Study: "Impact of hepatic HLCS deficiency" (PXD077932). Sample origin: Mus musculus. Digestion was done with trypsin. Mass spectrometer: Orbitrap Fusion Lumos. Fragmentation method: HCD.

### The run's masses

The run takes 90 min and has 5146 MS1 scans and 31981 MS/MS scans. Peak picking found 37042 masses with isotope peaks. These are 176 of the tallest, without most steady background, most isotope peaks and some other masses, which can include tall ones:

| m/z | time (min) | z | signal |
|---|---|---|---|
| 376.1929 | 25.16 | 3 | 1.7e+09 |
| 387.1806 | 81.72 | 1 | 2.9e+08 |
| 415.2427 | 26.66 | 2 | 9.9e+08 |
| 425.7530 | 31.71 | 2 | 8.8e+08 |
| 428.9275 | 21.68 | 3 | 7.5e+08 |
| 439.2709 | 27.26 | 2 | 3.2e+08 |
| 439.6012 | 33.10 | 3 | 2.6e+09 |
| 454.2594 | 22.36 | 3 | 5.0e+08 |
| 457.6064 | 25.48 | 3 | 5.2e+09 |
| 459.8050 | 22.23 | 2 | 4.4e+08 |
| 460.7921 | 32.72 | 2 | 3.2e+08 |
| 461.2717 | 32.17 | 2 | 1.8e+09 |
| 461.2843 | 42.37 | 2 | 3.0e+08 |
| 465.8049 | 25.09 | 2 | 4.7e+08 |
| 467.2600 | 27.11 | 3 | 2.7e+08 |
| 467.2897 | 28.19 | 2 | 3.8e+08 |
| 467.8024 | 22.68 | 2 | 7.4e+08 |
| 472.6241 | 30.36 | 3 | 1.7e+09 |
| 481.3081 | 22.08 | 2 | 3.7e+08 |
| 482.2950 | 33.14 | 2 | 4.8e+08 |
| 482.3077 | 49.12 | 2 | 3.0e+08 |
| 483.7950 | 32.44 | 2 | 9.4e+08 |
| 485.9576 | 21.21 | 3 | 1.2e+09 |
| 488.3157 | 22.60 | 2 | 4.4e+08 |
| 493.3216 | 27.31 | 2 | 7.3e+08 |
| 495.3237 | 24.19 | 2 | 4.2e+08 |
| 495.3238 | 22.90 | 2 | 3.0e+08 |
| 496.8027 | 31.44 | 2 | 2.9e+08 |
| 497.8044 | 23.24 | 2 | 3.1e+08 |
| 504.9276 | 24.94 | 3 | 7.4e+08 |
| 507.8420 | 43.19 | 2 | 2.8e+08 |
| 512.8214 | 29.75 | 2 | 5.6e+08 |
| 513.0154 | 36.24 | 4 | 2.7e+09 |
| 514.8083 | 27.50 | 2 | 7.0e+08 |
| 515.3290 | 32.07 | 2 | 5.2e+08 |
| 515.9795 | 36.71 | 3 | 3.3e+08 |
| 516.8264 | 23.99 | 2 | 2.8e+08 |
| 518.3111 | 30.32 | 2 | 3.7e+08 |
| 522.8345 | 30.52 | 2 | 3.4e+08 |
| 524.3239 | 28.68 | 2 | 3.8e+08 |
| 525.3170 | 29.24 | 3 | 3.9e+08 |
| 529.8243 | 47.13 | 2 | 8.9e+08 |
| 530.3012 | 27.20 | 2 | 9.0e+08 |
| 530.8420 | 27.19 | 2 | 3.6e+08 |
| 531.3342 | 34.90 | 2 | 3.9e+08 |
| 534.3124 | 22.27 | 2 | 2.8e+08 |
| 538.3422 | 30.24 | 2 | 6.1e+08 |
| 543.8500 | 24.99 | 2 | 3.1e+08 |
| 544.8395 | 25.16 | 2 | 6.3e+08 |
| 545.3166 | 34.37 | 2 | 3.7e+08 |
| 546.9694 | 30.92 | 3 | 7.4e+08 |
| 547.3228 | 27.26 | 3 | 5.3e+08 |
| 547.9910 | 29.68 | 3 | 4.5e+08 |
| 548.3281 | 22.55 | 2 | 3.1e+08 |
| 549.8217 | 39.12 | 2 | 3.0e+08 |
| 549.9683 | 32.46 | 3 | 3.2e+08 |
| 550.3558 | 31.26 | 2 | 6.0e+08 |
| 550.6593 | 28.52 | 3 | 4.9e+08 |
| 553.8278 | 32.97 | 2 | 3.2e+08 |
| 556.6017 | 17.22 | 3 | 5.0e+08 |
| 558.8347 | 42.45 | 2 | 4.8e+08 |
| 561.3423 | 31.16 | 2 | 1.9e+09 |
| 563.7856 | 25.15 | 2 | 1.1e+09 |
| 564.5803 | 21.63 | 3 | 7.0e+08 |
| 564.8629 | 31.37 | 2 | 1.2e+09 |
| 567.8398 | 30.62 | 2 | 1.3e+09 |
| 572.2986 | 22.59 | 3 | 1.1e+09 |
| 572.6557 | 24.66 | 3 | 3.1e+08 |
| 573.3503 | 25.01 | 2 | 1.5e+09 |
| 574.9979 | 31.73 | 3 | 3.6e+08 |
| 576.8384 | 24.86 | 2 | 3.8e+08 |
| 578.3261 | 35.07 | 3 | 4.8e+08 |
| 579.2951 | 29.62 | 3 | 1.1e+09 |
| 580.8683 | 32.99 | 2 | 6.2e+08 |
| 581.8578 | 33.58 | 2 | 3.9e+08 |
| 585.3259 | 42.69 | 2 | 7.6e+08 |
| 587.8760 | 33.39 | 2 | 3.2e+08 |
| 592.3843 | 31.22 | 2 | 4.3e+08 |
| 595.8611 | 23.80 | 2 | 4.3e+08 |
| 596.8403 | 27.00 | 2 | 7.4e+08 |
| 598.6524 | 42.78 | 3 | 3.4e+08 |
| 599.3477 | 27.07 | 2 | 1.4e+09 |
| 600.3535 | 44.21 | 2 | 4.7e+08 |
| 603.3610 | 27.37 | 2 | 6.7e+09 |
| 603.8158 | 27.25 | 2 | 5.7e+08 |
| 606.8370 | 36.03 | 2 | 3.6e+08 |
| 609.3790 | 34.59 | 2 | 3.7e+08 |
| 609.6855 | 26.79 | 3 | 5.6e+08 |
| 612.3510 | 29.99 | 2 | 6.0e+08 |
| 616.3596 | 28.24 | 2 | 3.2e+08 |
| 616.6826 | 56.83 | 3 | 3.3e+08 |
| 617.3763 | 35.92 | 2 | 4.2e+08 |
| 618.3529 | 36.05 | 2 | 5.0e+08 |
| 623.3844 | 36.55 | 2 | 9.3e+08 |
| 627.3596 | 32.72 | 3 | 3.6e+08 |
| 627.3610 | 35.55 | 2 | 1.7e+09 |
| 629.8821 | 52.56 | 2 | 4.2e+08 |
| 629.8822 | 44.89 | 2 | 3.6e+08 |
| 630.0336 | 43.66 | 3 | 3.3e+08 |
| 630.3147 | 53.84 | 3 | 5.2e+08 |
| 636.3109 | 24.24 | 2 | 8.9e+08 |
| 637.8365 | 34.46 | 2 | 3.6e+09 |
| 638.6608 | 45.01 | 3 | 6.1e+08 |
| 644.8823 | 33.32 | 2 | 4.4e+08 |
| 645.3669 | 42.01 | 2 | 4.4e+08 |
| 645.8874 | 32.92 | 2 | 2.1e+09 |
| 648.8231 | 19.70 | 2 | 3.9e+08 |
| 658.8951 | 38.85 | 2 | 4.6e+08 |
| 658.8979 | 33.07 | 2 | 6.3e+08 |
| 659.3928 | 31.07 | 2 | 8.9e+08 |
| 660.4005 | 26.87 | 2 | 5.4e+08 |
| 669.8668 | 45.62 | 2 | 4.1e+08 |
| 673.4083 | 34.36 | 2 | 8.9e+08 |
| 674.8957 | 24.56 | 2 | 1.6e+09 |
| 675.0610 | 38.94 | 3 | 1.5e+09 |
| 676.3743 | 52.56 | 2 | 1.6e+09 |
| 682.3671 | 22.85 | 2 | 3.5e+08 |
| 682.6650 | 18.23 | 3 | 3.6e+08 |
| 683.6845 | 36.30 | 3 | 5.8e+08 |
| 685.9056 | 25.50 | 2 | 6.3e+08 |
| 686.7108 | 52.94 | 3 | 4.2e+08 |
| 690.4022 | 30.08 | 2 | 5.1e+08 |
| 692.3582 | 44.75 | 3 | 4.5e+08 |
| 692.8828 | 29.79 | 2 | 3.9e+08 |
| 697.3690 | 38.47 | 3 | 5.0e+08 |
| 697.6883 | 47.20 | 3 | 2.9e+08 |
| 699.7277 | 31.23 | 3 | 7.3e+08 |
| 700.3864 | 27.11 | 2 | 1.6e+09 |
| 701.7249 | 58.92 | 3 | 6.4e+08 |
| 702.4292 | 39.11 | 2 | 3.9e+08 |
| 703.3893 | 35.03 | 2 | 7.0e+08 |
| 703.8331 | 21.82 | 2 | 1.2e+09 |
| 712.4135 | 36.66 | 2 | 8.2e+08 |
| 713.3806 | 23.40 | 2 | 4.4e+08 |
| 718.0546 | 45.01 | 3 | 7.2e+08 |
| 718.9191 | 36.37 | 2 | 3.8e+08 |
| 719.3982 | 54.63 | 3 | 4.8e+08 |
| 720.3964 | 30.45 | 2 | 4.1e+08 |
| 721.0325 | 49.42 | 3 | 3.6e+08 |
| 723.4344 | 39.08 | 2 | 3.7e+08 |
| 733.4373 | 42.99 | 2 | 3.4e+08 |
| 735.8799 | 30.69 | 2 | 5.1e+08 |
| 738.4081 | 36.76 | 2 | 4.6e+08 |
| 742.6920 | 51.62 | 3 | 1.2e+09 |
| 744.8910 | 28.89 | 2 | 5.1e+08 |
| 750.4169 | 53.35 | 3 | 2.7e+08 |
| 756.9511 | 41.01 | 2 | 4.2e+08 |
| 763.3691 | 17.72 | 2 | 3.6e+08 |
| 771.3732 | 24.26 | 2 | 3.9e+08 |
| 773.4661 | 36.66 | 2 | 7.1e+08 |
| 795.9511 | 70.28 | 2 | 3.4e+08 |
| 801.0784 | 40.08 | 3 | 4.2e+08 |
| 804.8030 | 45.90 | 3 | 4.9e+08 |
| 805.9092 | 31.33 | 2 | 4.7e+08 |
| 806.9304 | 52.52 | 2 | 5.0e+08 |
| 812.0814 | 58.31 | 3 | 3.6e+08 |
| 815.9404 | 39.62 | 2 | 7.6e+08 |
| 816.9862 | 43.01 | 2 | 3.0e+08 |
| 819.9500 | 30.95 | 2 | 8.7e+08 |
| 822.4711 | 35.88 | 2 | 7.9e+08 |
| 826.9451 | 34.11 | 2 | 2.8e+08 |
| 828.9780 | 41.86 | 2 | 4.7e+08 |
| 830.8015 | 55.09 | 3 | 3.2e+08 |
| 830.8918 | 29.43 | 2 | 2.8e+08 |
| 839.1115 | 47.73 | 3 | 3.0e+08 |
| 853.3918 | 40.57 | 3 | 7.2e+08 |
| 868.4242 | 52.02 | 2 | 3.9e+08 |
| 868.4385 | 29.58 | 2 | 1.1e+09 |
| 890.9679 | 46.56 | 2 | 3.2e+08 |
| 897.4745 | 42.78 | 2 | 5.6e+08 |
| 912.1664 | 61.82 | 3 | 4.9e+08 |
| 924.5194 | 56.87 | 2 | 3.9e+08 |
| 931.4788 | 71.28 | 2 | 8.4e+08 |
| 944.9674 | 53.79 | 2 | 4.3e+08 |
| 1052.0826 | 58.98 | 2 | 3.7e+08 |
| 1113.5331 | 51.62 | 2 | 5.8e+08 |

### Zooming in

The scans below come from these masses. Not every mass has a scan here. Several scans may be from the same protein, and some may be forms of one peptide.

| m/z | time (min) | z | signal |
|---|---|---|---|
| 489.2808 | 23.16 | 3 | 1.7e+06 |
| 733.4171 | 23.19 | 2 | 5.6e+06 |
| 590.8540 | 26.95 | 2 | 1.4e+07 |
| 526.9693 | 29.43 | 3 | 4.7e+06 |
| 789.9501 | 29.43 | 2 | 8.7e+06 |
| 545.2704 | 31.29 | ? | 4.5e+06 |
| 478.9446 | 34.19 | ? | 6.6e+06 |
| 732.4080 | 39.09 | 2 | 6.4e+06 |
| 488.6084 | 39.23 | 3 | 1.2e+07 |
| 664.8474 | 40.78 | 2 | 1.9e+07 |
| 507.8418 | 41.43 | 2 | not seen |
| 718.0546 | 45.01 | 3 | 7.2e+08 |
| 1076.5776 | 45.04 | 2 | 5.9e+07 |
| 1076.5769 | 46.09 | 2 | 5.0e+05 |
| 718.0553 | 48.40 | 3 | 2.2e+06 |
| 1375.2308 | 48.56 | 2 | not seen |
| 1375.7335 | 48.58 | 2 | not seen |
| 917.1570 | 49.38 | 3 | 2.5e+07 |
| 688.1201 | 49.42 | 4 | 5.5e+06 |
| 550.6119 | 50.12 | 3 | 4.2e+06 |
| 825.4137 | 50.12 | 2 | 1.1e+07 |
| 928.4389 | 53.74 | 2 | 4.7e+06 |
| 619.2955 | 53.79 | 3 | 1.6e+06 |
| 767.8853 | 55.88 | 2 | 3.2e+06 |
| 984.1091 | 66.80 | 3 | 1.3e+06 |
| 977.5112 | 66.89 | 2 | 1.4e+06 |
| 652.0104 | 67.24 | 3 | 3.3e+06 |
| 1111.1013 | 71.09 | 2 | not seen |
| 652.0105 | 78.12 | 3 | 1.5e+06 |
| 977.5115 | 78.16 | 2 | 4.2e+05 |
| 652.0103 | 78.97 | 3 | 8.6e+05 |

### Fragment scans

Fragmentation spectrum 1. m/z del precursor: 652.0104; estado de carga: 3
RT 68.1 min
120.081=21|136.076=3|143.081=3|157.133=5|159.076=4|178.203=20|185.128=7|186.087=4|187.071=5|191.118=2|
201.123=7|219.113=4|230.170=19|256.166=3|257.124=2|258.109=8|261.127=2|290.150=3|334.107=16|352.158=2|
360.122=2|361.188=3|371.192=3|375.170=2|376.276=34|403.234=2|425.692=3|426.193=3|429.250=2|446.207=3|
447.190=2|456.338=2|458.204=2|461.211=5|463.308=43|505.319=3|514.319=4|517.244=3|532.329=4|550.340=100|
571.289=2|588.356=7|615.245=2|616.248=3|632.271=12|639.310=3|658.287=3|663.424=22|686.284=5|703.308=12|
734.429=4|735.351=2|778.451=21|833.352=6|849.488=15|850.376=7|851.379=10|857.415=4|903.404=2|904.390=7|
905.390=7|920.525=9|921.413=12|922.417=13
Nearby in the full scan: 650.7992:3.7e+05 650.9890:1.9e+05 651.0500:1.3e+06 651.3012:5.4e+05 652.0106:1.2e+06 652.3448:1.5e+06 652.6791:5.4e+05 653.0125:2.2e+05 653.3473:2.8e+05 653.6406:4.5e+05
ID: DAM[Oxidation]LNAAFALAADISSK[TMT6plex]
How sure: 99%
Could also be: none in contention
Fragment matches: [(120.08, "imm. F"), (143.08, "AA internal"), (157.13, "AL-CO internal"), (159.08, "a2"), (185.13, "AL internal"), (186.09, "NA internal"), (187.07, "b2"), (191.12, "AF-CO internal"), (201.12, "IS internal"), (219.11, "AF internal"), (230.17, "tag ion"), (256.17, "ALA internal"), (257.12, "NAA internal"), (258.11, "AAD internal"), (261.13, "M[Oxidation]L internal"), (290.15, "AAF internal"), (334.11, "b3"), (361.19, "AAFA internal"), (371.19, "LAAD internal"), (375.17, "M[Oxidation]LN internal"), (376.28, "y1"), (403.23, "AFAL internal"), (446.21, "AM[Oxidation]LN internal"), (447.19, "b4"), (463.31, "y2"), (532.33, "y3-H2O"), (550.34, "y3"), (615.25, "b6-NH3"), (632.27, "b6"), (639.31, "b7-CH4SO"), (663.42, "y4"), (686.28, "b7-NH3"), (703.31, "b7"), (778.45, "y5"), (833.35, "b8-NH3"), (849.49, "y6"), (850.38, "b8"), (857.42, "b9-CH4SO"), (903.40, "b9-H2O"), (904.39, "b9-NH3"), (905.39, "b9-NH3 isotope"), (920.53, "y7"), (921.41, "b9"), (922.42, "b9 isotope")]

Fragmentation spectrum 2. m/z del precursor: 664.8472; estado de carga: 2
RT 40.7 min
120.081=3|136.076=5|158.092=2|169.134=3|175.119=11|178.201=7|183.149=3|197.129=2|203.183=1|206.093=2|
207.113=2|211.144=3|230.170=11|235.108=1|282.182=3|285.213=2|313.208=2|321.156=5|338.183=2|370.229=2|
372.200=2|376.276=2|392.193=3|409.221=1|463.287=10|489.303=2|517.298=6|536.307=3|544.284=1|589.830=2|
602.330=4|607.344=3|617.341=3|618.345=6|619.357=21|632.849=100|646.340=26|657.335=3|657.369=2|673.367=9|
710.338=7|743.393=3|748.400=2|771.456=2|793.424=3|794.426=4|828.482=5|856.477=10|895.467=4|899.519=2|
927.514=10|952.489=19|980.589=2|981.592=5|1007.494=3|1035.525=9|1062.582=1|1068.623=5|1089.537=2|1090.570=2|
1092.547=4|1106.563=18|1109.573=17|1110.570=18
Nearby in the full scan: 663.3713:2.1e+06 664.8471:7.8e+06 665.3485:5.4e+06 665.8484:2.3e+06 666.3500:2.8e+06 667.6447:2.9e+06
ID: [TMT6plex]-M[Oxidation]GFEPLAYR
How sure: 99%
Could also be: none in contention
Fragment matches: [(120.08, "imm. F"), (136.08, "imm. Y"), (158.09, "y1-NH3"), (175.12, "y1"), (230.17, "tag ion"), (282.18, "PLA internal"), (321.16, "y2-NH3"), (338.18, "y2"), (370.23, "b2-CH4SO"), (392.19, "y3-NH3"), (409.22, "y3"), (517.30, "b3-CH4SO"), (602.33, "y5-NH3"), (619.36, "y5"), (632.85, "p-CH4SO++"), (646.34, "b4-CH4SO"), (710.34, "b4"), (743.39, "b5-CH4SO"), (748.40, "y6"), (856.48, "b6-CH4SO"), (895.47, "y7"), (927.51, "b7-CH4SO"), (952.49, "y8")]

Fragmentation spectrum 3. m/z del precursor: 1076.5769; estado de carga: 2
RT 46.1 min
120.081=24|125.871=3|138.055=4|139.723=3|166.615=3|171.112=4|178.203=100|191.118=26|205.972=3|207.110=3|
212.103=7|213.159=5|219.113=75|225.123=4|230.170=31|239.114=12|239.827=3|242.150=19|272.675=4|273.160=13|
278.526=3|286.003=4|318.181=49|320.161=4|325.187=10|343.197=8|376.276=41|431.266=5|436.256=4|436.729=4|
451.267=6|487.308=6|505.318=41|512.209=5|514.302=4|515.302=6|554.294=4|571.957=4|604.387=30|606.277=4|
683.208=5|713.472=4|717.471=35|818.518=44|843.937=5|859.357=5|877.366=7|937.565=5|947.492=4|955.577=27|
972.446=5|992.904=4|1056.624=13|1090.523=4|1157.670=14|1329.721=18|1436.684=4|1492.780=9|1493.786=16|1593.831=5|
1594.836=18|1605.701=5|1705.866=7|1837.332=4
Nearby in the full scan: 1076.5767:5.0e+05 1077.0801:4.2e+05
ID: FAVLQTYGDTTHTLVEK[TMT6plex]
How sure: 99%
Could also be: none in contention
Fragment matches: [(120.08, "imm. F"), (171.11, "AV internal"), (191.12, "a2"), (213.16, "VL internal"), (219.11, "b2"), (230.17, "tag ion"), (239.11, "TH internal"), (242.15, "LQ internal"), (318.18, "b3"), (325.19, "LQT-H2O internal"), (343.20, "LQT internal"), (376.28, "y1"), (431.27, "b4"), (451.27, "HTLV internal"), (487.31, "y2-H2O"), (505.32, "y2"), (604.39, "y3"), (717.47, "y4"), (818.52, "y5"), (937.57, "y6-H2O"), (955.58, "y6"), (1056.62, "y7"), (1157.67, "y8"), (1329.72, "y10"), (1492.78, "y11"), (1593.83, "y12")]

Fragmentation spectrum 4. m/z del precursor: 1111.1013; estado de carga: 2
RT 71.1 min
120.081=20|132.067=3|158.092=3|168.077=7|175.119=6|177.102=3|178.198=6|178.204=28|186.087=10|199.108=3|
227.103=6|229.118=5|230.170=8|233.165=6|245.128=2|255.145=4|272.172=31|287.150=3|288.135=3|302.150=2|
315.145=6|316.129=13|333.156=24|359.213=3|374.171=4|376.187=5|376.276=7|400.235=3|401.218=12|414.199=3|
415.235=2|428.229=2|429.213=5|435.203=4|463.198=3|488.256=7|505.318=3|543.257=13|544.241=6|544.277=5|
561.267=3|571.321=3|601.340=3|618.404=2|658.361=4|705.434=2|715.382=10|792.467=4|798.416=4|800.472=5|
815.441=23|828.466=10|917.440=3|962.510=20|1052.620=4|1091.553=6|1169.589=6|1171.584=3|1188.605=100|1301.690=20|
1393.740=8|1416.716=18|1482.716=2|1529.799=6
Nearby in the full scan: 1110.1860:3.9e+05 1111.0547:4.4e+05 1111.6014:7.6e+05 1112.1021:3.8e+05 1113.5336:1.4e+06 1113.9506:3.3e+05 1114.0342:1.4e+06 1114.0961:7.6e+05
ID: [TMT6plex]-EELGGLPEDFLSSLEK[TMT6plex]
How sure: 99%
Could also be: none in contention
Fragment matches: [(120.08, "imm. F"), (230.17, "tag ion"), (359.21, "b1"), (376.28, "y1"), (488.26, "b2"), (505.32, "y2"), (601.34, "b3"), (618.40, "y3"), (658.36, "b4"), (705.43, "y4"), (715.38, "b5"), (792.47, "y5"), (800.47, "a6"), (828.47, "b6"), (1052.62, "y7"), (1169.59, "b9"), (1393.74, "y10")]

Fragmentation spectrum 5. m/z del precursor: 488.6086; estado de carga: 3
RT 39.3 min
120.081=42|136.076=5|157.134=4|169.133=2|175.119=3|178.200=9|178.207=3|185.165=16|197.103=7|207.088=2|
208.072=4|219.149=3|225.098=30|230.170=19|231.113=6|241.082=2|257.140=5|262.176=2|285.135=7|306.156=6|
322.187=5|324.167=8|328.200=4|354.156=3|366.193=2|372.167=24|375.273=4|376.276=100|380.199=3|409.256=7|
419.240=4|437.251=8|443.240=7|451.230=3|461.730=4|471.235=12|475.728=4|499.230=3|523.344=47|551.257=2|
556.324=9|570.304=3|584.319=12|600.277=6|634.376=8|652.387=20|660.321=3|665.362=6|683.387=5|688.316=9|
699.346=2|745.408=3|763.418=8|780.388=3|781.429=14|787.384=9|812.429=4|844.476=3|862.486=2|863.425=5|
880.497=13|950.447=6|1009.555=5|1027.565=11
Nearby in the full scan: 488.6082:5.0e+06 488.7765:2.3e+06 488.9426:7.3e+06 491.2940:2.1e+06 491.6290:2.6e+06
ID: LVSHFVEEFK[TMT6plex]
How sure: 99%
Could also be: none in contention
Fragment matches: [(120.08, "imm. F"), (185.17, "a2"), (197.10, "SH-CO internal"), (207.09, "SH-H2O internal"), (225.10, "SH internal"), (230.17, "tag ion"), (257.14, "HF-CO internal"), (262.18, "y2++"), (285.14, "HF internal"), (306.16, "VSH-H2O internal"), (324.17, "VSH internal"), (354.16, "SHF-H2O internal"), (372.17, "SHF internal"), (376.28, "y1"), (409.26, "a4"), (419.24, "b4-H2O"), (437.25, "b4"), (471.24, "b8++"), (523.34, "y2"), (556.32, "a5"), (584.32, "b5"), (634.38, "y3-H2O"), (652.39, "y3"), (683.39, "b6"), (763.42, "y4-H2O"), (781.43, "y4"), (812.43, "b7"), (862.49, "y5-H2O"), (880.50, "y5"), (1009.56, "y6-H2O"), (1027.57, "y6")]

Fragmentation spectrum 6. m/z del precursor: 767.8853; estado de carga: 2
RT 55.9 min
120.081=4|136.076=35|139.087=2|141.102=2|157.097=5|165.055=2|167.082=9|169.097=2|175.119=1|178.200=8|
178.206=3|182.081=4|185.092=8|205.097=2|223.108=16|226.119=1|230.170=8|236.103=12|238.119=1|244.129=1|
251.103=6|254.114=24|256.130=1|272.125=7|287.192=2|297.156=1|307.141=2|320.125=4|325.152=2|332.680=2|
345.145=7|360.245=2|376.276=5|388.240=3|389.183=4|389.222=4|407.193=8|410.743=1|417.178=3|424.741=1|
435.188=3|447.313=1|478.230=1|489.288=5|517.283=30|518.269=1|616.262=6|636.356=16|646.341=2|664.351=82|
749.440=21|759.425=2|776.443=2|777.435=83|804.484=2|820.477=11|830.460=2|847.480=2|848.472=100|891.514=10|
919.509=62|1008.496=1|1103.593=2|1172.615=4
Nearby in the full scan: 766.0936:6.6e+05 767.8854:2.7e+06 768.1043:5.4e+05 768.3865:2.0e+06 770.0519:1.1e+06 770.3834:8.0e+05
ID: [TMT6plex]-GTEFLAAPSSYY
How sure: 99%
Could also be: none in contention
Fragment matches: [(120.08, "imm. F"), (136.08, "imm. Y"), (141.10, "AP-CO internal"), (157.10, "PS-CO internal"), (167.08, "PS-H2O internal"), (169.10, "AP internal"), (182.08, "y1"), (185.09, "PS internal"), (223.11, "SY-CO internal"), (230.17, "tag ion"), (238.12, "APS-H2O internal"), (251.10, "SY internal"), (254.11, "PSS-H2O internal"), (256.13, "APS internal"), (272.13, "PSS internal"), (287.19, "b1"), (345.15, "y2"), (360.25, "a2"), (388.24, "b2"), (435.19, "PSSY internal"), (489.29, "a3"), (517.28, "b3"), (616.26, "y5"), (636.36, "a4"), (646.34, "b4-H2O"), (664.35, "b4"), (749.44, "a5"), (759.43, "b5-H2O"), (777.44, "b5"), (820.48, "a6"), (830.46, "b6-H2O"), (848.47, "b6"), (891.51, "a7"), (919.51, "b7"), (1103.59, "b9"), (1172.62, "b10-H2O")]

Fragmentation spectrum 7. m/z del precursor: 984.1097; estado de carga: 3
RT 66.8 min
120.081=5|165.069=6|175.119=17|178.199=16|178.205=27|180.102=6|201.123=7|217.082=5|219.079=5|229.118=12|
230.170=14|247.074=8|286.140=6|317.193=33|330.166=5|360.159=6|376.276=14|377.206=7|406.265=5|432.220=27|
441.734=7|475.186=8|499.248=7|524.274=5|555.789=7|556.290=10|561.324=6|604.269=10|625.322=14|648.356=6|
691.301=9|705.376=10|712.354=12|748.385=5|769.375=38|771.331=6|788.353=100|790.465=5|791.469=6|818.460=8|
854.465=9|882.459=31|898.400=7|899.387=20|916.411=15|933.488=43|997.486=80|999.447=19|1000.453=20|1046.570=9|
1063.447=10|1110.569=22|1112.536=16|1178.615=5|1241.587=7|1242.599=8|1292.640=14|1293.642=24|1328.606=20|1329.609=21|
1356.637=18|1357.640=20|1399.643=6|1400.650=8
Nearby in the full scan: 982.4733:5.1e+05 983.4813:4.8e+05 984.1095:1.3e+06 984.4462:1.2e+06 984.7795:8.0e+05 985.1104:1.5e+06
ID: [TMT6plex]-M[Oxidation]FTSGIDLMDMASELM[Oxidation]QPSGDDAAR
How sure: 90%
Could also be: [TMT6plex]-M[Oxidation]FTSGIDLMDM[Oxidation]ASELMQPSGDDAAR (5%)
The site of the modification is ambiguous.
Fragment matches (top candidate): [(120.08, "imm. F"), (175.12, "y1"), (201.12, "ID-CO internal"), (217.08, "SE internal"), (219.08, "MD-CO internal"), (229.12, "ID internal"), (230.17, "tag ion"), (247.07, "MD internal"), (286.14, "GID internal"), (317.19, "y3"), (330.17, "SEL internal"), (360.16, "DLM internal"), (377.21, "b1"), (432.22, "y4"), (475.19, "DLMD internal"), (524.27, "b2"), (561.32, "b3-CH4SO"), (604.27, "y6"), (625.32, "b3"), (648.36, "b4-CH4SO"), (691.30, "y7"), (705.38, "b5-CH4SO"), (712.35, "b4"), (769.38, "b5"), (771.33, "y8-NH3"), (788.35, "y8"), (818.46, "b6-CH4SO"), (854.47, "a6"), (882.46, "b6"), (898.40, "y9-H2O"), (899.39, "y9-NH3"), (916.41, "y9"), (933.49, "b7-CH4SO"), (997.49, "b7"), (999.45, "y10-CH4SO"), (1000.45, "y10-CH4SO isotope"), (1046.57, "b8-CH4SO"), (1063.45, "y10"), (1110.57, "b8"), (1112.54, "y11-CH4SO"), (1292.64, "b10-CH4SO"), (1328.61, "y13-CH4SO"), (1329.61, "y13-CH4SO isotope"), (1356.64, "b10"), (1357.64, "b10 isotope"), (1399.64, "y14-CH4SO"), (1400.65, "y14-CH4SO isotope")]

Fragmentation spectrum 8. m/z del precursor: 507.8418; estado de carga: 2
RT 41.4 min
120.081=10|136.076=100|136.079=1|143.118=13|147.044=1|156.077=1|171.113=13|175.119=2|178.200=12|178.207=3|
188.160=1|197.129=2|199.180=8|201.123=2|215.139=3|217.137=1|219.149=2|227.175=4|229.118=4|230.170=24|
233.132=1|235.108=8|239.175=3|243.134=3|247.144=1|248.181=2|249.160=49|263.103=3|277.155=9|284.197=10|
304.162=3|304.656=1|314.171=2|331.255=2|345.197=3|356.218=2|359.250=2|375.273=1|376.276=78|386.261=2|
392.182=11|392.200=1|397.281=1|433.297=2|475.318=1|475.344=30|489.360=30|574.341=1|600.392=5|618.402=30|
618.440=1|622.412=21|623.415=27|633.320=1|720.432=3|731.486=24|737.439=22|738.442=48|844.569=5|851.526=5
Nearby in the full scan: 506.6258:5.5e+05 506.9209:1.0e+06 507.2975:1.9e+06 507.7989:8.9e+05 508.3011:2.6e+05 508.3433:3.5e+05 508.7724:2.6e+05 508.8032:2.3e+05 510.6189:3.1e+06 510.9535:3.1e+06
ID: AVILELK[TMT6plex]
How sure: 98%
Could also be: none in contention
Fragment matches: [(143.12, "a2"), (171.11, "b2"), (230.17, "tag ion"), (284.20, "b3"), (356.22, "ILE internal"), (359.25, "y1-NH3"), (376.28, "y1"), (397.28, "b4"), (489.36, "y2"), (600.39, "y3-H2O"), (618.40, "y3"), (731.49, "y4"), (844.57, "y5")]

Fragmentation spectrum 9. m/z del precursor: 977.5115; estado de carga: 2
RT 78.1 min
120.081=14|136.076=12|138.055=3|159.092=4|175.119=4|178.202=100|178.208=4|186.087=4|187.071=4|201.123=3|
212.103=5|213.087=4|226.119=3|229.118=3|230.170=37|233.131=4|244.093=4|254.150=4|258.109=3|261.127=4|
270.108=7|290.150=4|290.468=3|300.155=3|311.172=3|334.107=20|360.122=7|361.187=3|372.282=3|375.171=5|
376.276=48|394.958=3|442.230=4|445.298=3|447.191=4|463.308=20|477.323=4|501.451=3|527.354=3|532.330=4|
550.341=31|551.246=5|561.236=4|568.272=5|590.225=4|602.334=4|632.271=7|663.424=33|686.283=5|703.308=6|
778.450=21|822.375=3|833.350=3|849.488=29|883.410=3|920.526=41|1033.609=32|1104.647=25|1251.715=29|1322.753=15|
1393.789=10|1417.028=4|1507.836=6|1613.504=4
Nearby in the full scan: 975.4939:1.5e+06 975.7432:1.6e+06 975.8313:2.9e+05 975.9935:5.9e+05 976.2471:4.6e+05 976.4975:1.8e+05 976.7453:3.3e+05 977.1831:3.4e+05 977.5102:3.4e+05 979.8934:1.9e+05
The same neutral mass as scan 1, at another charge, but 10 min later. Recurring here: scan 1's b7, y1, y2, y3, y4, y5, y6 and y7.
ID: DAM[Oxidation]LNAAFALAADISSK[TMT6plex]
How sure: 99%
Could also be: none in contention
Fragment matches: [(120.08, "imm. F"), (186.09, "NA internal"), (187.07, "b2"), (201.12, "IS internal"), (229.12, "DI internal"), (230.17, "tag ion"), (233.13, "M[Oxidation]L-CO internal"), (258.11, "AAD internal"), (261.13, "M[Oxidation]L internal"), (270.11, "b3-CH4SO"), (290.15, "AAF internal"), (300.16, "ADI internal"), (334.11, "b3"), (361.19, "AAFA internal"), (375.17, "M[Oxidation]LN internal"), (376.28, "y1"), (445.30, "y2-H2O"), (447.19, "b4"), (463.31, "y2"), (532.33, "y3-H2O"), (550.34, "y3"), (561.24, "b5"), (568.27, "b6-CH4SO"), (632.27, "b6"), (663.42, "y4"), (686.28, "b7-NH3"), (703.31, "b7"), (778.45, "y5"), (833.35, "b8-NH3"), (849.49, "y6"), (920.53, "y7"), (1033.61, "y8"), (1104.65, "y9"), (1251.72, "y10"), (1322.75, "y11"), (1393.79, "y12"), (1507.84, "y13")]

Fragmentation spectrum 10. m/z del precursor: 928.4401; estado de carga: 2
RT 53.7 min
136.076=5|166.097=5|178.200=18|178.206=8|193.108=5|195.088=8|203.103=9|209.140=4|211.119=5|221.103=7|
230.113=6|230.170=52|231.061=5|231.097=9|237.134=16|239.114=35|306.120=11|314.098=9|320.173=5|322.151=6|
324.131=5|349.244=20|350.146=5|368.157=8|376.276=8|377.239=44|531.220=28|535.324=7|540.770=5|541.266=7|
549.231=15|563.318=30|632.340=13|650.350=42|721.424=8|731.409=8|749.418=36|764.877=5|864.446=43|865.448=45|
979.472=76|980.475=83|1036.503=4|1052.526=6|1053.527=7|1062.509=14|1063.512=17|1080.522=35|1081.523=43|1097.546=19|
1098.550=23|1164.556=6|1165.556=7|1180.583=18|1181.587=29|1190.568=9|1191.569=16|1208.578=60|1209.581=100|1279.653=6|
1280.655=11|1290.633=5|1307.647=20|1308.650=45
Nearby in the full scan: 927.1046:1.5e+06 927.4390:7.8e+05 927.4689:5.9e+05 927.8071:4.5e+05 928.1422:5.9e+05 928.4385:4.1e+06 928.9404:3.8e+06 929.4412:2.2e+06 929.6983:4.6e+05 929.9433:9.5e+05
ID: [TMT6plex]-FWSVDDTQVHTEY
How sure: 99%
Could also be: none in contention
Fragment matches: [(136.08, "imm. Y"), (203.10, "TE-CO internal"), (209.14, "VH-CO internal"), (211.12, "HT-CO internal"), (221.10, "HT-H2O internal"), (230.11, "TQ internal"), (230.17, "tag ion"), (231.06, "DD internal"), (231.10, "TE internal"), (237.13, "VH internal"), (239.11, "HT internal"), (349.24, "a1"), (350.15, "HTE-H2O internal"), (368.16, "HTE internal"), (377.24, "b1"), (531.22, "y4-H2O"), (535.32, "a2"), (549.23, "y4"), (563.32, "b2"), (632.34, "b3-H2O"), (650.35, "b3"), (721.42, "a4"), (731.41, "b4-H2O"), (749.42, "b4"), (864.45, "b5"), (865.45, "b5 isotope"), (979.47, "b6"), (980.48, "b6 isotope"), (1052.53, "a7"), (1053.53, "a7 isotope"), (1062.51, "b7-H2O"), (1063.51, "b7-H2O isotope"), (1080.52, "b7"), (1081.52, "b7 isotope"), (1180.58, "a8"), (1190.57, "b8-H2O"), (1208.58, "b8"), (1279.65, "a9"), (1307.65, "b9")]

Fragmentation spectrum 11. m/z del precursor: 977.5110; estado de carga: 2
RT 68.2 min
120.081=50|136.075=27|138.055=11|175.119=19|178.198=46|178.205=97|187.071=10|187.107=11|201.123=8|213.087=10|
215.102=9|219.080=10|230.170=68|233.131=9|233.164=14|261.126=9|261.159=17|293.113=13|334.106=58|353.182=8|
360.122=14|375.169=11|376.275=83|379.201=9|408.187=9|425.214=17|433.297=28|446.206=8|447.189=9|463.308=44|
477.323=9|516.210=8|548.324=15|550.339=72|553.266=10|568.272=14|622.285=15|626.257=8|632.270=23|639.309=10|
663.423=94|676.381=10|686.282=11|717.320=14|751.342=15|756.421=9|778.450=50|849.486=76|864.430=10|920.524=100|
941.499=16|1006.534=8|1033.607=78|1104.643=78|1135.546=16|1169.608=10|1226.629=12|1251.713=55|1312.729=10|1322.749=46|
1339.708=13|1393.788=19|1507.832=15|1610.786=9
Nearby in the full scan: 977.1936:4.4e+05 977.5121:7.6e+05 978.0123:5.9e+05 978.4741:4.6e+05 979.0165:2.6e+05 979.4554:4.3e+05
The same precursor as scan 9, but 10 min earlier. Shared peaks include scan 9's y6, y7, y8, y9, y10, y11, y12 and y13.
ID: DAM[Oxidation]LNAAFALAADISSK[TMT6plex]
How sure: 99%
Could also be: none in contention
Fragment matches: [(120.08, "imm. F"), (187.07, "b2"), (201.12, "IS internal"), (219.08, "AM[Oxidation] internal"), (230.17, "tag ion"), (233.13, "M[Oxidation]L-CO internal"), (261.13, "M[Oxidation]L internal"), (334.11, "b3"), (375.17, "M[Oxidation]LN internal"), (376.28, "y1"), (446.21, "AM[Oxidation]LN internal"), (447.19, "b4"), (463.31, "y2"), (550.34, "y3"), (568.27, "b6-CH4SO"), (632.27, "b6"), (639.31, "b7-CH4SO"), (663.42, "y4"), (686.28, "b7-NH3"), (778.45, "y5"), (849.49, "y6"), (920.52, "y7"), (1033.61, "y8"), (1104.64, "y9"), (1251.71, "y10"), (1322.75, "y11"), (1393.79, "y12"), (1507.83, "y13")]

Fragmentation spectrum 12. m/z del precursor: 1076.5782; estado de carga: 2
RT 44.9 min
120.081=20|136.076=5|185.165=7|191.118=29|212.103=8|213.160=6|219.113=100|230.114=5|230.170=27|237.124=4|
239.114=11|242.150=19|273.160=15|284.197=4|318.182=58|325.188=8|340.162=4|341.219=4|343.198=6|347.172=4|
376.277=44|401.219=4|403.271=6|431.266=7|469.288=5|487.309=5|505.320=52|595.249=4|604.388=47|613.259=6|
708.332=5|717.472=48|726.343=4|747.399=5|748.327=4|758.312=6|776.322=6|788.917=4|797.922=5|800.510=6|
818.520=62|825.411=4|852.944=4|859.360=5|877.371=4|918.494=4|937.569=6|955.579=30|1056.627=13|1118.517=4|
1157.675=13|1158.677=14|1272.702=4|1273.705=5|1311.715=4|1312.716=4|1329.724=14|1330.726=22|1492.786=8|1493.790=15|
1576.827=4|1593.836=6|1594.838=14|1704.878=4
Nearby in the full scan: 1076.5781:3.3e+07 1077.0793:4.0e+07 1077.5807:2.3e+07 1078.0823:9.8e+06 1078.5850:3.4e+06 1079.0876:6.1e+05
The same precursor as scan 3. Shared peaks include that scan's y4, y5, y6, y7, y8, y10, y11 and y12.
ID: FAVLQTYGDTTHTLVEK[TMT6plex]
How sure: 99%
Could also be: none in contention
Fragment matches: [(120.08, "imm. F"), (136.08, "imm. Y"), (185.17, "VL-CO internal"), (191.12, "a2"), (212.10, "QT-H2O internal"), (213.16, "VL internal"), (219.11, "b2"), (230.11, "QT internal"), (230.17, "tag ion"), (239.11, "TH internal"), (242.15, "LQ internal"), (284.20, "AVL internal"), (318.18, "b3"), (325.19, "LQT-H2O internal"), (340.16, "TTH internal"), (341.22, "VLQ internal"), (343.20, "LQT internal"), (376.28, "y1"), (403.27, "a4"), (431.27, "b4"), (487.31, "y2-H2O"), (505.32, "y2"), (604.39, "y3"), (717.47, "y4"), (800.51, "y5-H2O"), (818.52, "y5"), (852.94, "y13-NH3++"), (937.57, "y6-H2O"), (955.58, "y6"), (1056.63, "y7"), (1157.68, "y8"), (1158.68, "y8 isotope"), (1272.70, "y9"), (1273.71, "y9 isotope"), (1311.72, "y10-H2O"), (1312.72, "y10-H2O isotope"), (1329.72, "y10"), (1330.73, "y10 isotope"), (1492.79, "y11"), (1593.84, "y12"), (1704.88, "y13-NH3")]

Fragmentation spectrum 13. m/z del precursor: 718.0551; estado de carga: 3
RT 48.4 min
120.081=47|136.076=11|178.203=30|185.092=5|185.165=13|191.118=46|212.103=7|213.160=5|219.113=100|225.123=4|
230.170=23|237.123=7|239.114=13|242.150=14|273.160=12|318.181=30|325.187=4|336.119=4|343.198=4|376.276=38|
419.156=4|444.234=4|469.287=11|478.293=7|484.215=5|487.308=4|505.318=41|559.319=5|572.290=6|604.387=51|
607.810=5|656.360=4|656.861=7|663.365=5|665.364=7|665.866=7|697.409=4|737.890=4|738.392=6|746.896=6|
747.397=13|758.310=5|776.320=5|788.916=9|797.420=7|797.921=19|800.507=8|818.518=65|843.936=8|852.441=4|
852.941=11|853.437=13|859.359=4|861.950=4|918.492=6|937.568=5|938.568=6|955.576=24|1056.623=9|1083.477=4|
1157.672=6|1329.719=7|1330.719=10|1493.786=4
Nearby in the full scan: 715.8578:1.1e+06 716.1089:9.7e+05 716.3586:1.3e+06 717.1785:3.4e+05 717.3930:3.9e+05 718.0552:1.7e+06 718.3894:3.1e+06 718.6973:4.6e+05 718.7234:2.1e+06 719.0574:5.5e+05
Same neutral mass as scan 12, at another charge, but 3 min later. Shared peaks include that scan's y1, y2, y3, y5, y6, y7, y8 and y10.
ID: FAVLQTYGDTTHTLVEK[TMT6plex]
How sure: 99%
Could also be: none in contention
Fragment matches: [(120.08, "imm. F"), (136.08, "imm. Y"), (185.17, "VL-CO internal"), (191.12, "a2"), (213.16, "VL internal"), (219.11, "b2"), (230.17, "tag ion"), (239.11, "TH internal"), (242.15, "LQ internal"), (318.18, "b3"), (325.19, "LQT-H2O internal"), (336.12, "YGD internal"), (343.20, "LQT internal"), (376.28, "y1"), (469.29, "y6-H2O++"), (478.29, "y6++"), (487.31, "y2-H2O"), (505.32, "y2"), (559.32, "b5"), (604.39, "y3"), (656.36, "y10-H2O++"), (665.36, "y10++"), (665.87, "y10++ isotope"), (737.89, "y11-H2O++"), (738.39, "y11-H2O++ isotope"), (746.90, "y11++"), (797.42, "y12++"), (800.51, "y5-H2O"), (818.52, "y5"), (852.44, "y13-H2O++"), (852.94, "y13-NH3++"), (853.44, "y13-NH3++ isotope"), (937.57, "y6-H2O"), (955.58, "y6"), (1056.62, "y7"), (1157.67, "y8"), (1329.72, "y10"), (1330.72, "y10 isotope")]

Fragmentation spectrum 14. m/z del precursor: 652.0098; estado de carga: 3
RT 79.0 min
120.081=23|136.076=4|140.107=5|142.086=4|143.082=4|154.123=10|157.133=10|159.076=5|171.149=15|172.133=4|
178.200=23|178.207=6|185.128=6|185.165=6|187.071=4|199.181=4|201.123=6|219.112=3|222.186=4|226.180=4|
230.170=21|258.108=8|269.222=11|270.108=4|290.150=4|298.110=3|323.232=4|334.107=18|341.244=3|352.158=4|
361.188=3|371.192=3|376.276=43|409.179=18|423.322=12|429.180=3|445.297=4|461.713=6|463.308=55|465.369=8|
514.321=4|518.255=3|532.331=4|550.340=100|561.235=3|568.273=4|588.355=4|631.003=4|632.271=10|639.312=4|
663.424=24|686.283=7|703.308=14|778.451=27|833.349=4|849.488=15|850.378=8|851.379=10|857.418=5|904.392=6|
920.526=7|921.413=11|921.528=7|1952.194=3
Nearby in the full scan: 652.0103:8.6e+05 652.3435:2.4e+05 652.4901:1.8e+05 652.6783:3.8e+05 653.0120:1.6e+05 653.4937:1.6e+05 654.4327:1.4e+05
The same neutral mass as scan 11, in a different charge state, but 11 min later. The peaks in common include scan 11's b6, y1, y2, y3, y4, y5, y6 and y7.
ID: DAM[Oxidation]LNAAFALAADISSK[TMT6plex]
How sure: 99%
Could also be: none in contention
Fragment matches: [(120.08, "imm. F"), (143.08, "AA internal"), (157.13, "AL-CO internal"), (159.08, "a2"), (185.13, "AL internal"), (187.07, "b2"), (201.12, "IS internal"), (219.11, "AF internal"), (230.17, "tag ion"), (258.11, "AAD internal"), (270.11, "b3-CH4SO"), (290.15, "AAF internal"), (334.11, "b3"), (361.19, "AAFA internal"), (371.19, "LAAD internal"), (376.28, "y1"), (429.18, "b4-H2O"), (445.30, "y2-H2O"), (463.31, "y2"), (532.33, "y3-H2O"), (550.34, "y3"), (561.24, "b5"), (568.27, "b6-CH4SO"), (632.27, "b6"), (639.31, "b7-CH4SO"), (663.42, "y4"), (686.28, "b7-NH3"), (703.31, "b7"), (778.45, "y5"), (833.35, "b8-NH3"), (849.49, "y6"), (850.38, "b8"), (857.42, "b9-CH4SO"), (904.39, "b9-NH3"), (920.53, "y7"), (921.41, "b9"), (921.53, "y7 isotope")]

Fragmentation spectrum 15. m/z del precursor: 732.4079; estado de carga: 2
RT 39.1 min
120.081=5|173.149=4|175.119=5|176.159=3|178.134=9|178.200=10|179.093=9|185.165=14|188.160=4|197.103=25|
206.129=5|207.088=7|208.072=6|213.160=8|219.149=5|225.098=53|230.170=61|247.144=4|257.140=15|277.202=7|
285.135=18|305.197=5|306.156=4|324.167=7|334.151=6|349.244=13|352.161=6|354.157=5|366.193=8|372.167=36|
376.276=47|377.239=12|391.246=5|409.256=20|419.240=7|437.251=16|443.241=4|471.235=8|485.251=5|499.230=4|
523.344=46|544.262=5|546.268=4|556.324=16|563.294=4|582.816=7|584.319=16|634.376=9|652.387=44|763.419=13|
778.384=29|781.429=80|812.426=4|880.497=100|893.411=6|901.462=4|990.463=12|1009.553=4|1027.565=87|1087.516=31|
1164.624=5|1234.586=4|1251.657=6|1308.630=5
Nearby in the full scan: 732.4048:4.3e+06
Same neutral mass as scan 5, at another charge and at about the same time. Recurring here: scan 5's b7, b8++, y1, y2, y3, y4, y5 and y6.
ID: LVSHFVEEFK[TMT6plex]
How sure: 99%
Could also be: none in contention
Fragment matches: [(120.08, "imm. F"), (185.17, "a2"), (197.10, "SH-CO internal"), (207.09, "SH-H2O internal"), (213.16, "b2"), (219.15, "FV-CO internal"), (225.10, "SH internal"), (230.17, "tag ion"), (247.14, "FV internal"), (257.14, "HF-CO internal"), (285.14, "HF internal"), (306.16, "VSH-H2O internal"), (324.17, "VSH internal"), (354.16, "SHF-H2O internal"), (372.17, "SHF internal"), (376.28, "y1"), (409.26, "a4"), (419.24, "b4-H2O"), (437.25, "b4"), (471.24, "b8++"), (523.34, "y2"), (556.32, "a5"), (582.82, "y7++"), (584.32, "b5"), (634.38, "y3-H2O"), (652.39, "y3"), (763.42, "y4-H2O"), (781.43, "y4"), (812.43, "b7"), (880.50, "y5"), (1009.55, "y6-H2O"), (1027.57, "y6"), (1164.62, "y7"), (1251.66, "y8")]

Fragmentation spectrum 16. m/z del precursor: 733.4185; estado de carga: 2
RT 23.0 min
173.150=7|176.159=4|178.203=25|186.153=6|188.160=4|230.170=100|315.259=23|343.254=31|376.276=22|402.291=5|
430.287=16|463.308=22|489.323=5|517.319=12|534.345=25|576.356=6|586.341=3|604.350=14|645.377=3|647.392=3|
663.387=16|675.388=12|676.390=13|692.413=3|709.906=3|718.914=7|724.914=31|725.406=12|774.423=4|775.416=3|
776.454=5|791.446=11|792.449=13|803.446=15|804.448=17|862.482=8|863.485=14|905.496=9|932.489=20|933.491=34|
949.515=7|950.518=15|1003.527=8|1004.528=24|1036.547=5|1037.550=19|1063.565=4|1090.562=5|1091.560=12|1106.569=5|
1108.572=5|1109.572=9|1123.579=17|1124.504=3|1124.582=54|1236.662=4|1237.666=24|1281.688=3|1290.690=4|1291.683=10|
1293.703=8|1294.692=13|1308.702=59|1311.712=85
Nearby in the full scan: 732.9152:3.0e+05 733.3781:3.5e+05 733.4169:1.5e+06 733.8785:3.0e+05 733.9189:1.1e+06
ID: [TMT6plex]-LSSSAQEASK[TMT6plex]
How sure: 99%
Could also be: none in contention
Fragment matches: [(230.17, "tag ion"), (315.26, "a1"), (343.25, "b1"), (376.28, "y1"), (402.29, "a2"), (430.29, "b2"), (463.31, "y2"), (489.32, "a3"), (517.32, "b3"), (534.35, "y3"), (576.36, "a4"), (586.34, "b4-H2O"), (604.35, "b4"), (645.38, "y4-H2O"), (647.39, "a5"), (663.39, "y4"), (675.39, "b5"), (774.42, "y5-NH3"), (791.45, "y5"), (803.45, "b6"), (862.48, "y6"), (932.49, "b7"), (949.52, "y7"), (1003.53, "b8"), (1036.55, "y8"), (1090.56, "b9"), (1123.58, "y9")]

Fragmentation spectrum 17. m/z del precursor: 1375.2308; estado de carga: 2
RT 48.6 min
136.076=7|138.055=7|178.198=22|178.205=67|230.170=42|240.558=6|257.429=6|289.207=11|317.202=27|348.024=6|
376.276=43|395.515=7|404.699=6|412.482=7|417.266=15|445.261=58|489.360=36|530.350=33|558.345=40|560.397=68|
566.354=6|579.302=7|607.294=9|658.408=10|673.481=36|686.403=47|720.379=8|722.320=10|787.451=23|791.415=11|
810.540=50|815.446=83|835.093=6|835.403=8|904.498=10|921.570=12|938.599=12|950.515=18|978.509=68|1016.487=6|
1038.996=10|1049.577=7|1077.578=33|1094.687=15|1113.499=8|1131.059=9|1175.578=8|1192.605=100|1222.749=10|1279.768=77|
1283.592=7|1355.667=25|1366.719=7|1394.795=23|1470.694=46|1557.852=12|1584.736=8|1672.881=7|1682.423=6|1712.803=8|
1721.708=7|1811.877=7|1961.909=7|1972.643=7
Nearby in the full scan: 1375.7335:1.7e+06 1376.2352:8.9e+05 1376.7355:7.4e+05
ID: [TMT6plex]-SQIQEYVDYN[Deamidated]GGAGVQHIALK[TMT6plex]
How sure: 99%
Could also be: none in contention
Fragment matches: [(136.08, "imm. Y"), (230.17, "tag ion"), (289.21, "a1"), (317.20, "b1"), (376.28, "y1"), (417.27, "a2"), (445.26, "b2"), (489.36, "y2"), (530.35, "a3"), (558.35, "b3"), (560.40, "y3"), (658.41, "a4"), (673.48, "y4"), (686.40, "b4"), (787.45, "a5"), (810.54, "y5"), (815.45, "b5"), (921.57, "y6-NH3"), (938.60, "y6"), (950.52, "a6"), (978.51, "b6"), (1039.00, "b17++"), (1049.58, "a7"), (1077.58, "b7"), (1094.69, "y8"), (1131.06, "b19++"), (1175.58, "b8-NH3"), (1192.61, "b8"), (1222.75, "y10"), (1279.77, "y11"), (1355.67, "b9"), (1366.72, "p-NH3++"), (1394.80, "y12"), (1470.69, "b10"), (1557.85, "y13"), (1584.74, "b12"), (1672.88, "y14"), (1712.80, "b14"), (1811.88, "b15")]

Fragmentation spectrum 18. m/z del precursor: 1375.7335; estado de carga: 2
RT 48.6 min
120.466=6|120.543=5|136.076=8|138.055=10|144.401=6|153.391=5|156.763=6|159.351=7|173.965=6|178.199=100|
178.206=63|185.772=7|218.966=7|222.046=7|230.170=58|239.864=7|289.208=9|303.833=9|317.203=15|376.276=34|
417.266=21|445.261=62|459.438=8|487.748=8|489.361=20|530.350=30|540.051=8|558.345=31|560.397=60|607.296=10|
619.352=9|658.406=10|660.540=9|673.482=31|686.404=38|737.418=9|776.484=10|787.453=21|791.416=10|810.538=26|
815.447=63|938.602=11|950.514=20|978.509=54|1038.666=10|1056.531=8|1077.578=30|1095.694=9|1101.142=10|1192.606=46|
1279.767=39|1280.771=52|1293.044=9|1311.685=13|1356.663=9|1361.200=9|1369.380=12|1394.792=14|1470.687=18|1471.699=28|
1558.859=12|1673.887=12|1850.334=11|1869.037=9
ID: [TMT6plex]-SQIQEYVDYN[Deamidated]GGAGVQHIALK[TMT6plex] via the M+1 peak
How sure: 90%
Could also be: none in contention
Fragment matches: [(136.08, "imm. Y"), (230.17, "tag ion"), (289.21, "a1"), (317.20, "b1"), (376.28, "y1"), (417.27, "a2"), (445.26, "b2"), (489.36, "y2"), (530.35, "a3"), (558.35, "b3"), (560.40, "y3"), (658.41, "a4"), (673.48, "y4"), (686.40, "b4"), (787.45, "a5"), (810.54, "y5"), (815.45, "b5"), (938.60, "y6"), (950.51, "a6"), (978.51, "b6"), (1077.58, "b7"), (1192.61, "b8"), (1279.77, "y11"), (1280.77, "y11 isotope"), (1394.79, "y12"), (1470.69, "b10"), (1471.70, "b10 isotope")]

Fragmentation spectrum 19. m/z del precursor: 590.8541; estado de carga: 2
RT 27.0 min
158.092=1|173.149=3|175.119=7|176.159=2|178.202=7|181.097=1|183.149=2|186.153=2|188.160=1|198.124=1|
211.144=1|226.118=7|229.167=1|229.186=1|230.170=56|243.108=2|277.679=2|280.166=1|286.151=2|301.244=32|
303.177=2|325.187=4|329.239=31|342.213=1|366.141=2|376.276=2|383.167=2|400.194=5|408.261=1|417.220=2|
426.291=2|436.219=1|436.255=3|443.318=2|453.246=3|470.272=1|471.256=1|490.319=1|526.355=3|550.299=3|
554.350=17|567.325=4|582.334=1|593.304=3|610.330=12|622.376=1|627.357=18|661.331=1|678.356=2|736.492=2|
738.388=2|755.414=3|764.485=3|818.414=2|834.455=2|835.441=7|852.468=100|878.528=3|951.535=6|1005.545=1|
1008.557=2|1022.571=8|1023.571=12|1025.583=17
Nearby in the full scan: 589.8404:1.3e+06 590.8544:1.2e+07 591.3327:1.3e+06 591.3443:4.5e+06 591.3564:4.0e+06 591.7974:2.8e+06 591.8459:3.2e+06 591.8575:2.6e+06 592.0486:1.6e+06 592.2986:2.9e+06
ID: [TMT6plex]-VPQPLNQR
How sure: 99%
Could also be: none in contention
Fragment matches: [(158.09, "y1-NH3"), (175.12, "y1"), (183.15, "PL-CO internal"), (198.12, "PQ-CO internal"), (211.14, "PL internal"), (226.12, "PQ internal"), (230.17, "tag ion"), (243.11, "NQ internal"), (286.15, "y2-NH3"), (301.24, "a1"), (303.18, "y2"), (325.19, "PLN internal"), (329.24, "b1"), (400.19, "y3-NH3"), (417.22, "y3"), (426.29, "b2"), (436.26, "PQPL internal"), (453.25, "QPLN internal"), (526.36, "a3"), (550.30, "PQPLN internal"), (554.35, "b3"), (610.33, "y5-NH3"), (627.36, "y5"), (678.36, "PQPLNQ internal"), (736.49, "a5"), (738.39, "y6-NH3"), (755.41, "y6"), (764.49, "b5"), (835.44, "y7-NH3"), (852.47, "y7"), (878.53, "b6")]

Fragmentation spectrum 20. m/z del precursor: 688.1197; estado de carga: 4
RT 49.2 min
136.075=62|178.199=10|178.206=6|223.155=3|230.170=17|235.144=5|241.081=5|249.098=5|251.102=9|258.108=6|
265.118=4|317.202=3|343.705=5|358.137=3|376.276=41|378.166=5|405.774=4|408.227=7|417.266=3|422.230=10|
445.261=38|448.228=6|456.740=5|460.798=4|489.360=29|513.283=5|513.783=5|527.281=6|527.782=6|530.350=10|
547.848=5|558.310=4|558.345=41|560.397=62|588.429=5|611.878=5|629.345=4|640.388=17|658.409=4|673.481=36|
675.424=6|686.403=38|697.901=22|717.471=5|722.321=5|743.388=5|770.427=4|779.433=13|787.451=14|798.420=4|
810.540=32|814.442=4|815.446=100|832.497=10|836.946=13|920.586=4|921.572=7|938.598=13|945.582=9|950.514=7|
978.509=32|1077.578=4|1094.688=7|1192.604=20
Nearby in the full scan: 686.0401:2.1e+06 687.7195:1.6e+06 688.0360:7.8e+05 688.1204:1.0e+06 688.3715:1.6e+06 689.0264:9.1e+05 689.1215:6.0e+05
Same neutral mass as scan 17, in a different charge state. Recurring here: scan 17's b8, y1, y2, y3, y4, y5, y6 and y8.
ID: [TMT6plex]-SQIQEYVDYN[Deamidated]GGAGVQHIALK[TMT6plex]
How sure: 99%
Could also be: none in contention
Fragment matches: [(136.08, "imm. Y"), (230.17, "tag ion"), (258.11, "QE internal"), (317.20, "b1"), (376.28, "y1"), (378.17, "YVD internal"), (405.77, "y5++"), (417.27, "a2"), (445.26, "b2"), (489.36, "y2"), (530.35, "a3"), (547.85, "y8++"), (558.35, "b3"), (560.40, "y3"), (611.88, "y10++"), (640.39, "y11++"), (658.41, "a4"), (673.48, "y4"), (686.40, "b4"), (697.90, "y12++"), (779.43, "y13++"), (787.45, "a5"), (798.42, "b5-NH3"), (810.54, "y5"), (815.45, "b5"), (836.95, "y14++"), (921.57, "y6-NH3"), (938.60, "y6"), (950.51, "a6"), (978.51, "b6"), (1077.58, "b7"), (1094.69, "y8"), (1192.60, "b8")]

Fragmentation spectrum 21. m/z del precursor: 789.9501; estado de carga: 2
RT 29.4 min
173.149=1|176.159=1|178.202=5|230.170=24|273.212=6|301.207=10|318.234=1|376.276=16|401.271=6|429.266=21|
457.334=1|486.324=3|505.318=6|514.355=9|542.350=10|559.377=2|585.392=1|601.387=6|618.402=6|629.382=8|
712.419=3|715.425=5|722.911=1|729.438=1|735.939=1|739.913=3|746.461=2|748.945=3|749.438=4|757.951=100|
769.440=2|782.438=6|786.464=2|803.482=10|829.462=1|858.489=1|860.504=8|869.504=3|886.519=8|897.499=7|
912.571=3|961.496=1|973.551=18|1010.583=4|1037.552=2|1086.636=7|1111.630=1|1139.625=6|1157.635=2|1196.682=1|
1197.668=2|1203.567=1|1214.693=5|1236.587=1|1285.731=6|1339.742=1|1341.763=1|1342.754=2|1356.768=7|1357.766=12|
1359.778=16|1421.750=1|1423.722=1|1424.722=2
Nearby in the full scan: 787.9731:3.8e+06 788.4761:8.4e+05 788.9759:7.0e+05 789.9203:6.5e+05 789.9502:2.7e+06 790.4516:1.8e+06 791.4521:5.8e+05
ID: [TMT6plex]-AQISM[Oxidation]GQLEK[TMT6plex]
How sure: 99%
Could also be: none in contention
Fragment matches: [(230.17, "tag ion"), (273.21, "a1"), (301.21, "b1"), (376.28, "y1"), (401.27, "a2"), (429.27, "b2"), (505.32, "y2"), (514.36, "a3"), (542.35, "b3"), (601.39, "a4"), (618.40, "y3"), (629.38, "b4"), (712.42, "b5-CH4SO"), (729.44, "y4-NH3"), (746.46, "y4"), (757.95, "p-CH4SO++"), (769.44, "b6-CH4SO"), (786.46, "y5-NH3"), (803.48, "y5"), (886.52, "y6-CH4SO"), (897.50, "b7-CH4SO"), (961.50, "b7"), (973.55, "y7-CH4SO"), (1010.58, "b8-CH4SO"), (1037.55, "y7"), (1086.64, "y8-CH4SO"), (1139.63, "b9-CH4SO"), (1214.69, "y9-CH4SO")]

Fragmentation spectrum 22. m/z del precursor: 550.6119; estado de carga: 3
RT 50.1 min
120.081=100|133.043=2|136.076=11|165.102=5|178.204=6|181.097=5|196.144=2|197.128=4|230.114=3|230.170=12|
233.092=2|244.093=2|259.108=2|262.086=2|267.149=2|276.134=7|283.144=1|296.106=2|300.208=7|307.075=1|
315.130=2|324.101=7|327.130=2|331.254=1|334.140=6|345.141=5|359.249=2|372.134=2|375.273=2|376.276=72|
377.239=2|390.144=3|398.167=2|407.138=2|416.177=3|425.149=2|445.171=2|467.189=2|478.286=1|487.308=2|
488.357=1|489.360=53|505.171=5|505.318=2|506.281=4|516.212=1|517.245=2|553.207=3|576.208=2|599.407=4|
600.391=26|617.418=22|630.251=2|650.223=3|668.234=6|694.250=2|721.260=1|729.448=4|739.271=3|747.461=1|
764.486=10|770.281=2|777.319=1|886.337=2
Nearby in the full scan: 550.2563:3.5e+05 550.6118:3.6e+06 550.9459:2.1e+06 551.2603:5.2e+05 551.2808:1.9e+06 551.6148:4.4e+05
ID: YC[Carbamidomethyl]TQDAFFQIK[TMT6plex]
How sure: 99%
Could also be: none in contention
Fragment matches: [(120.08, "imm. F"), (133.04, "imm. C(cam)"), (136.08, "imm. Y"), (230.11, "TQ internal"), (230.17, "tag ion"), (244.09, "QD internal"), (262.09, "C[Carbamidomethyl]T internal"), (276.13, "FQ internal"), (296.11, "a2"), (315.13, "QDA internal"), (324.10, "b2"), (327.13, "TQD-H2O internal"), (334.14, "DAF internal"), (345.14, "TQD internal"), (359.25, "y1-NH3"), (372.13, "C[Carbamidomethyl]TQ-H2O internal"), (376.28, "y1"), (390.14, "C[Carbamidomethyl]TQ internal"), (407.14, "b3-H2O"), (416.18, "TQDA internal"), (425.15, "b3"), (489.36, "y2"), (505.17, "C[Carbamidomethyl]TQD internal"), (553.21, "b4"), (599.41, "y3-H2O"), (600.39, "y3-NH3"), (617.42, "y3"), (650.22, "b5-H2O"), (668.23, "b5"), (721.26, "b6-H2O"), (739.27, "b6"), (747.46, "y4-NH3"), (764.49, "y4"), (886.34, "b7")]

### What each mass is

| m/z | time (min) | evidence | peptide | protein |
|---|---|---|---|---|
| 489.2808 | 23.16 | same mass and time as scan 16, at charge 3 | [TMT6plex]-LSSSAQEASK[TMT6plex] | Ech1 |
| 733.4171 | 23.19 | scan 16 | [TMT6plex]-LSSSAQEASK[TMT6plex] | Ech1 |
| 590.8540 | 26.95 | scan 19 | [TMT6plex]-VPQPLNQR | Ca14 |
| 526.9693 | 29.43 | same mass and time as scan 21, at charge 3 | [TMT6plex]-AQISM[Oxidation]GQLEK[TMT6plex] | Ca14 |
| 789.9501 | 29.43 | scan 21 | [TMT6plex]-AQISM[Oxidation]GQLEK[TMT6plex] | Ca14 |
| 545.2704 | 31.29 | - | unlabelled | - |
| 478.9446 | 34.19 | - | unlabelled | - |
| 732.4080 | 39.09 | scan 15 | LVSHFVEEFK[TMT6plex] | Hspa1l (or a close relative) |
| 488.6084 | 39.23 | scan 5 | LVSHFVEEFK[TMT6plex] | Hspa1l (or a close relative) |
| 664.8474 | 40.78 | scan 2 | [TMT6plex]-M[Oxidation]GFEPLAYR | Hpd |
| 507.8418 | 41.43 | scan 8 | AVILELK[TMT6plex] | Thop1 |
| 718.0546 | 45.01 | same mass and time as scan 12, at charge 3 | FAVLQTYGDTTHTLVEK[TMT6plex] | Hpd |
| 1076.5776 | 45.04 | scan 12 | FAVLQTYGDTTHTLVEK[TMT6plex] | Hpd |
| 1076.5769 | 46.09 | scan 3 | FAVLQTYGDTTHTLVEK[TMT6plex] | Hpd |
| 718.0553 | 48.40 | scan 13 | FAVLQTYGDTTHTLVEK[TMT6plex] | Hpd |
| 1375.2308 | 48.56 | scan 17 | [TMT6plex]-SQIQEYVDYN[Deamidated]GGAGVQHIALK[TMT6plex] | Hpd |
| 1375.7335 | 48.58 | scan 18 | [TMT6plex]-SQIQEYVDYN[Deamidated]GGAGVQHIALK[TMT6plex] via the M+1 peak | Hpd |
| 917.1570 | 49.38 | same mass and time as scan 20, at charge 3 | [TMT6plex]-SQIQEYVDYN[Deamidated]GGAGVQHIALK[TMT6plex] | Hpd |
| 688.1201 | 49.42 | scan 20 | [TMT6plex]-SQIQEYVDYN[Deamidated]GGAGVQHIALK[TMT6plex] | Hpd |
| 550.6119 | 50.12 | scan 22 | YC[Carbamidomethyl]TQDAFFQIK[TMT6plex] | Ech1 |
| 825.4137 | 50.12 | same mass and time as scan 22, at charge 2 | YC[Carbamidomethyl]TQDAFFQIK[TMT6plex] | Ech1 |
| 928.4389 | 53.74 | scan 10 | [TMT6plex]-FWSVDDTQVHTEY | Hpd |
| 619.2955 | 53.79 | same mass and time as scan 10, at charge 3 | [TMT6plex]-FWSVDDTQVHTEY | Hpd |
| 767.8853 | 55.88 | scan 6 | [TMT6plex]-GTEFLAAPSSYY | Hpd |
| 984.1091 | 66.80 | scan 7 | [TMT6plex]-M[Oxidation]FTSGIDLMDMASELM[Oxidation]QPSGDDAAR (site uncertain) | Ech1 |
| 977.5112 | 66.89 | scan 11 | DAM[Oxidation]LNAAFALAADISSK[TMT6plex] | Ech1 |
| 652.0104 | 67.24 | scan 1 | DAM[Oxidation]LNAAFALAADISSK[TMT6plex] | Ech1 |
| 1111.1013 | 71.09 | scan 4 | [TMT6plex]-EELGGLPEDFLSSLEK[TMT6plex] | Thop1 |
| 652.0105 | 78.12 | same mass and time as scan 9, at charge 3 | DAM[Oxidation]LNAAFALAADISSK[TMT6plex] | Ech1 |
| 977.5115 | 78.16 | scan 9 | DAM[Oxidation]LNAAFALAADISSK[TMT6plex] | Ech1 |
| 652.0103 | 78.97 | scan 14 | DAM[Oxidation]LNAAFALAADISSK[TMT6plex] | Ech1 |

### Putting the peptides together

- Scans 1, 7, 9, 11, 14, 16 and 22: 4 peptides of Delta(3,5)-Delta(2,4)-dienoyl-CoA isomerase, mitochondrial (Ech1, O35459). These scans cover residues 34-43, 112-136, 185-195 and 250-266 of its 327 residues.
- Scans 2, 3, 6, 10, 12, 13, 17, 18 and 20: 5 peptides of 4-hydroxyphenylpyruvate dioxygenase (Hpd, P49429). These scans cover residues 40-48, 133-149, 209-221, 250-270 and 285-296 of its 393 residues.
- Scans 4 and 8: 2 peptides of Thimet oligopeptidase (Thop1, Q8C1A5). These scans cover residues 194-209 and 311-317 of its 687 residues.
- Scans 19 and 21: 2 peptides of Carbonic anhydrase 14 (Ca14, Q9WVT6). These scans cover residues 234-243 and 265-272 of its 337 residues.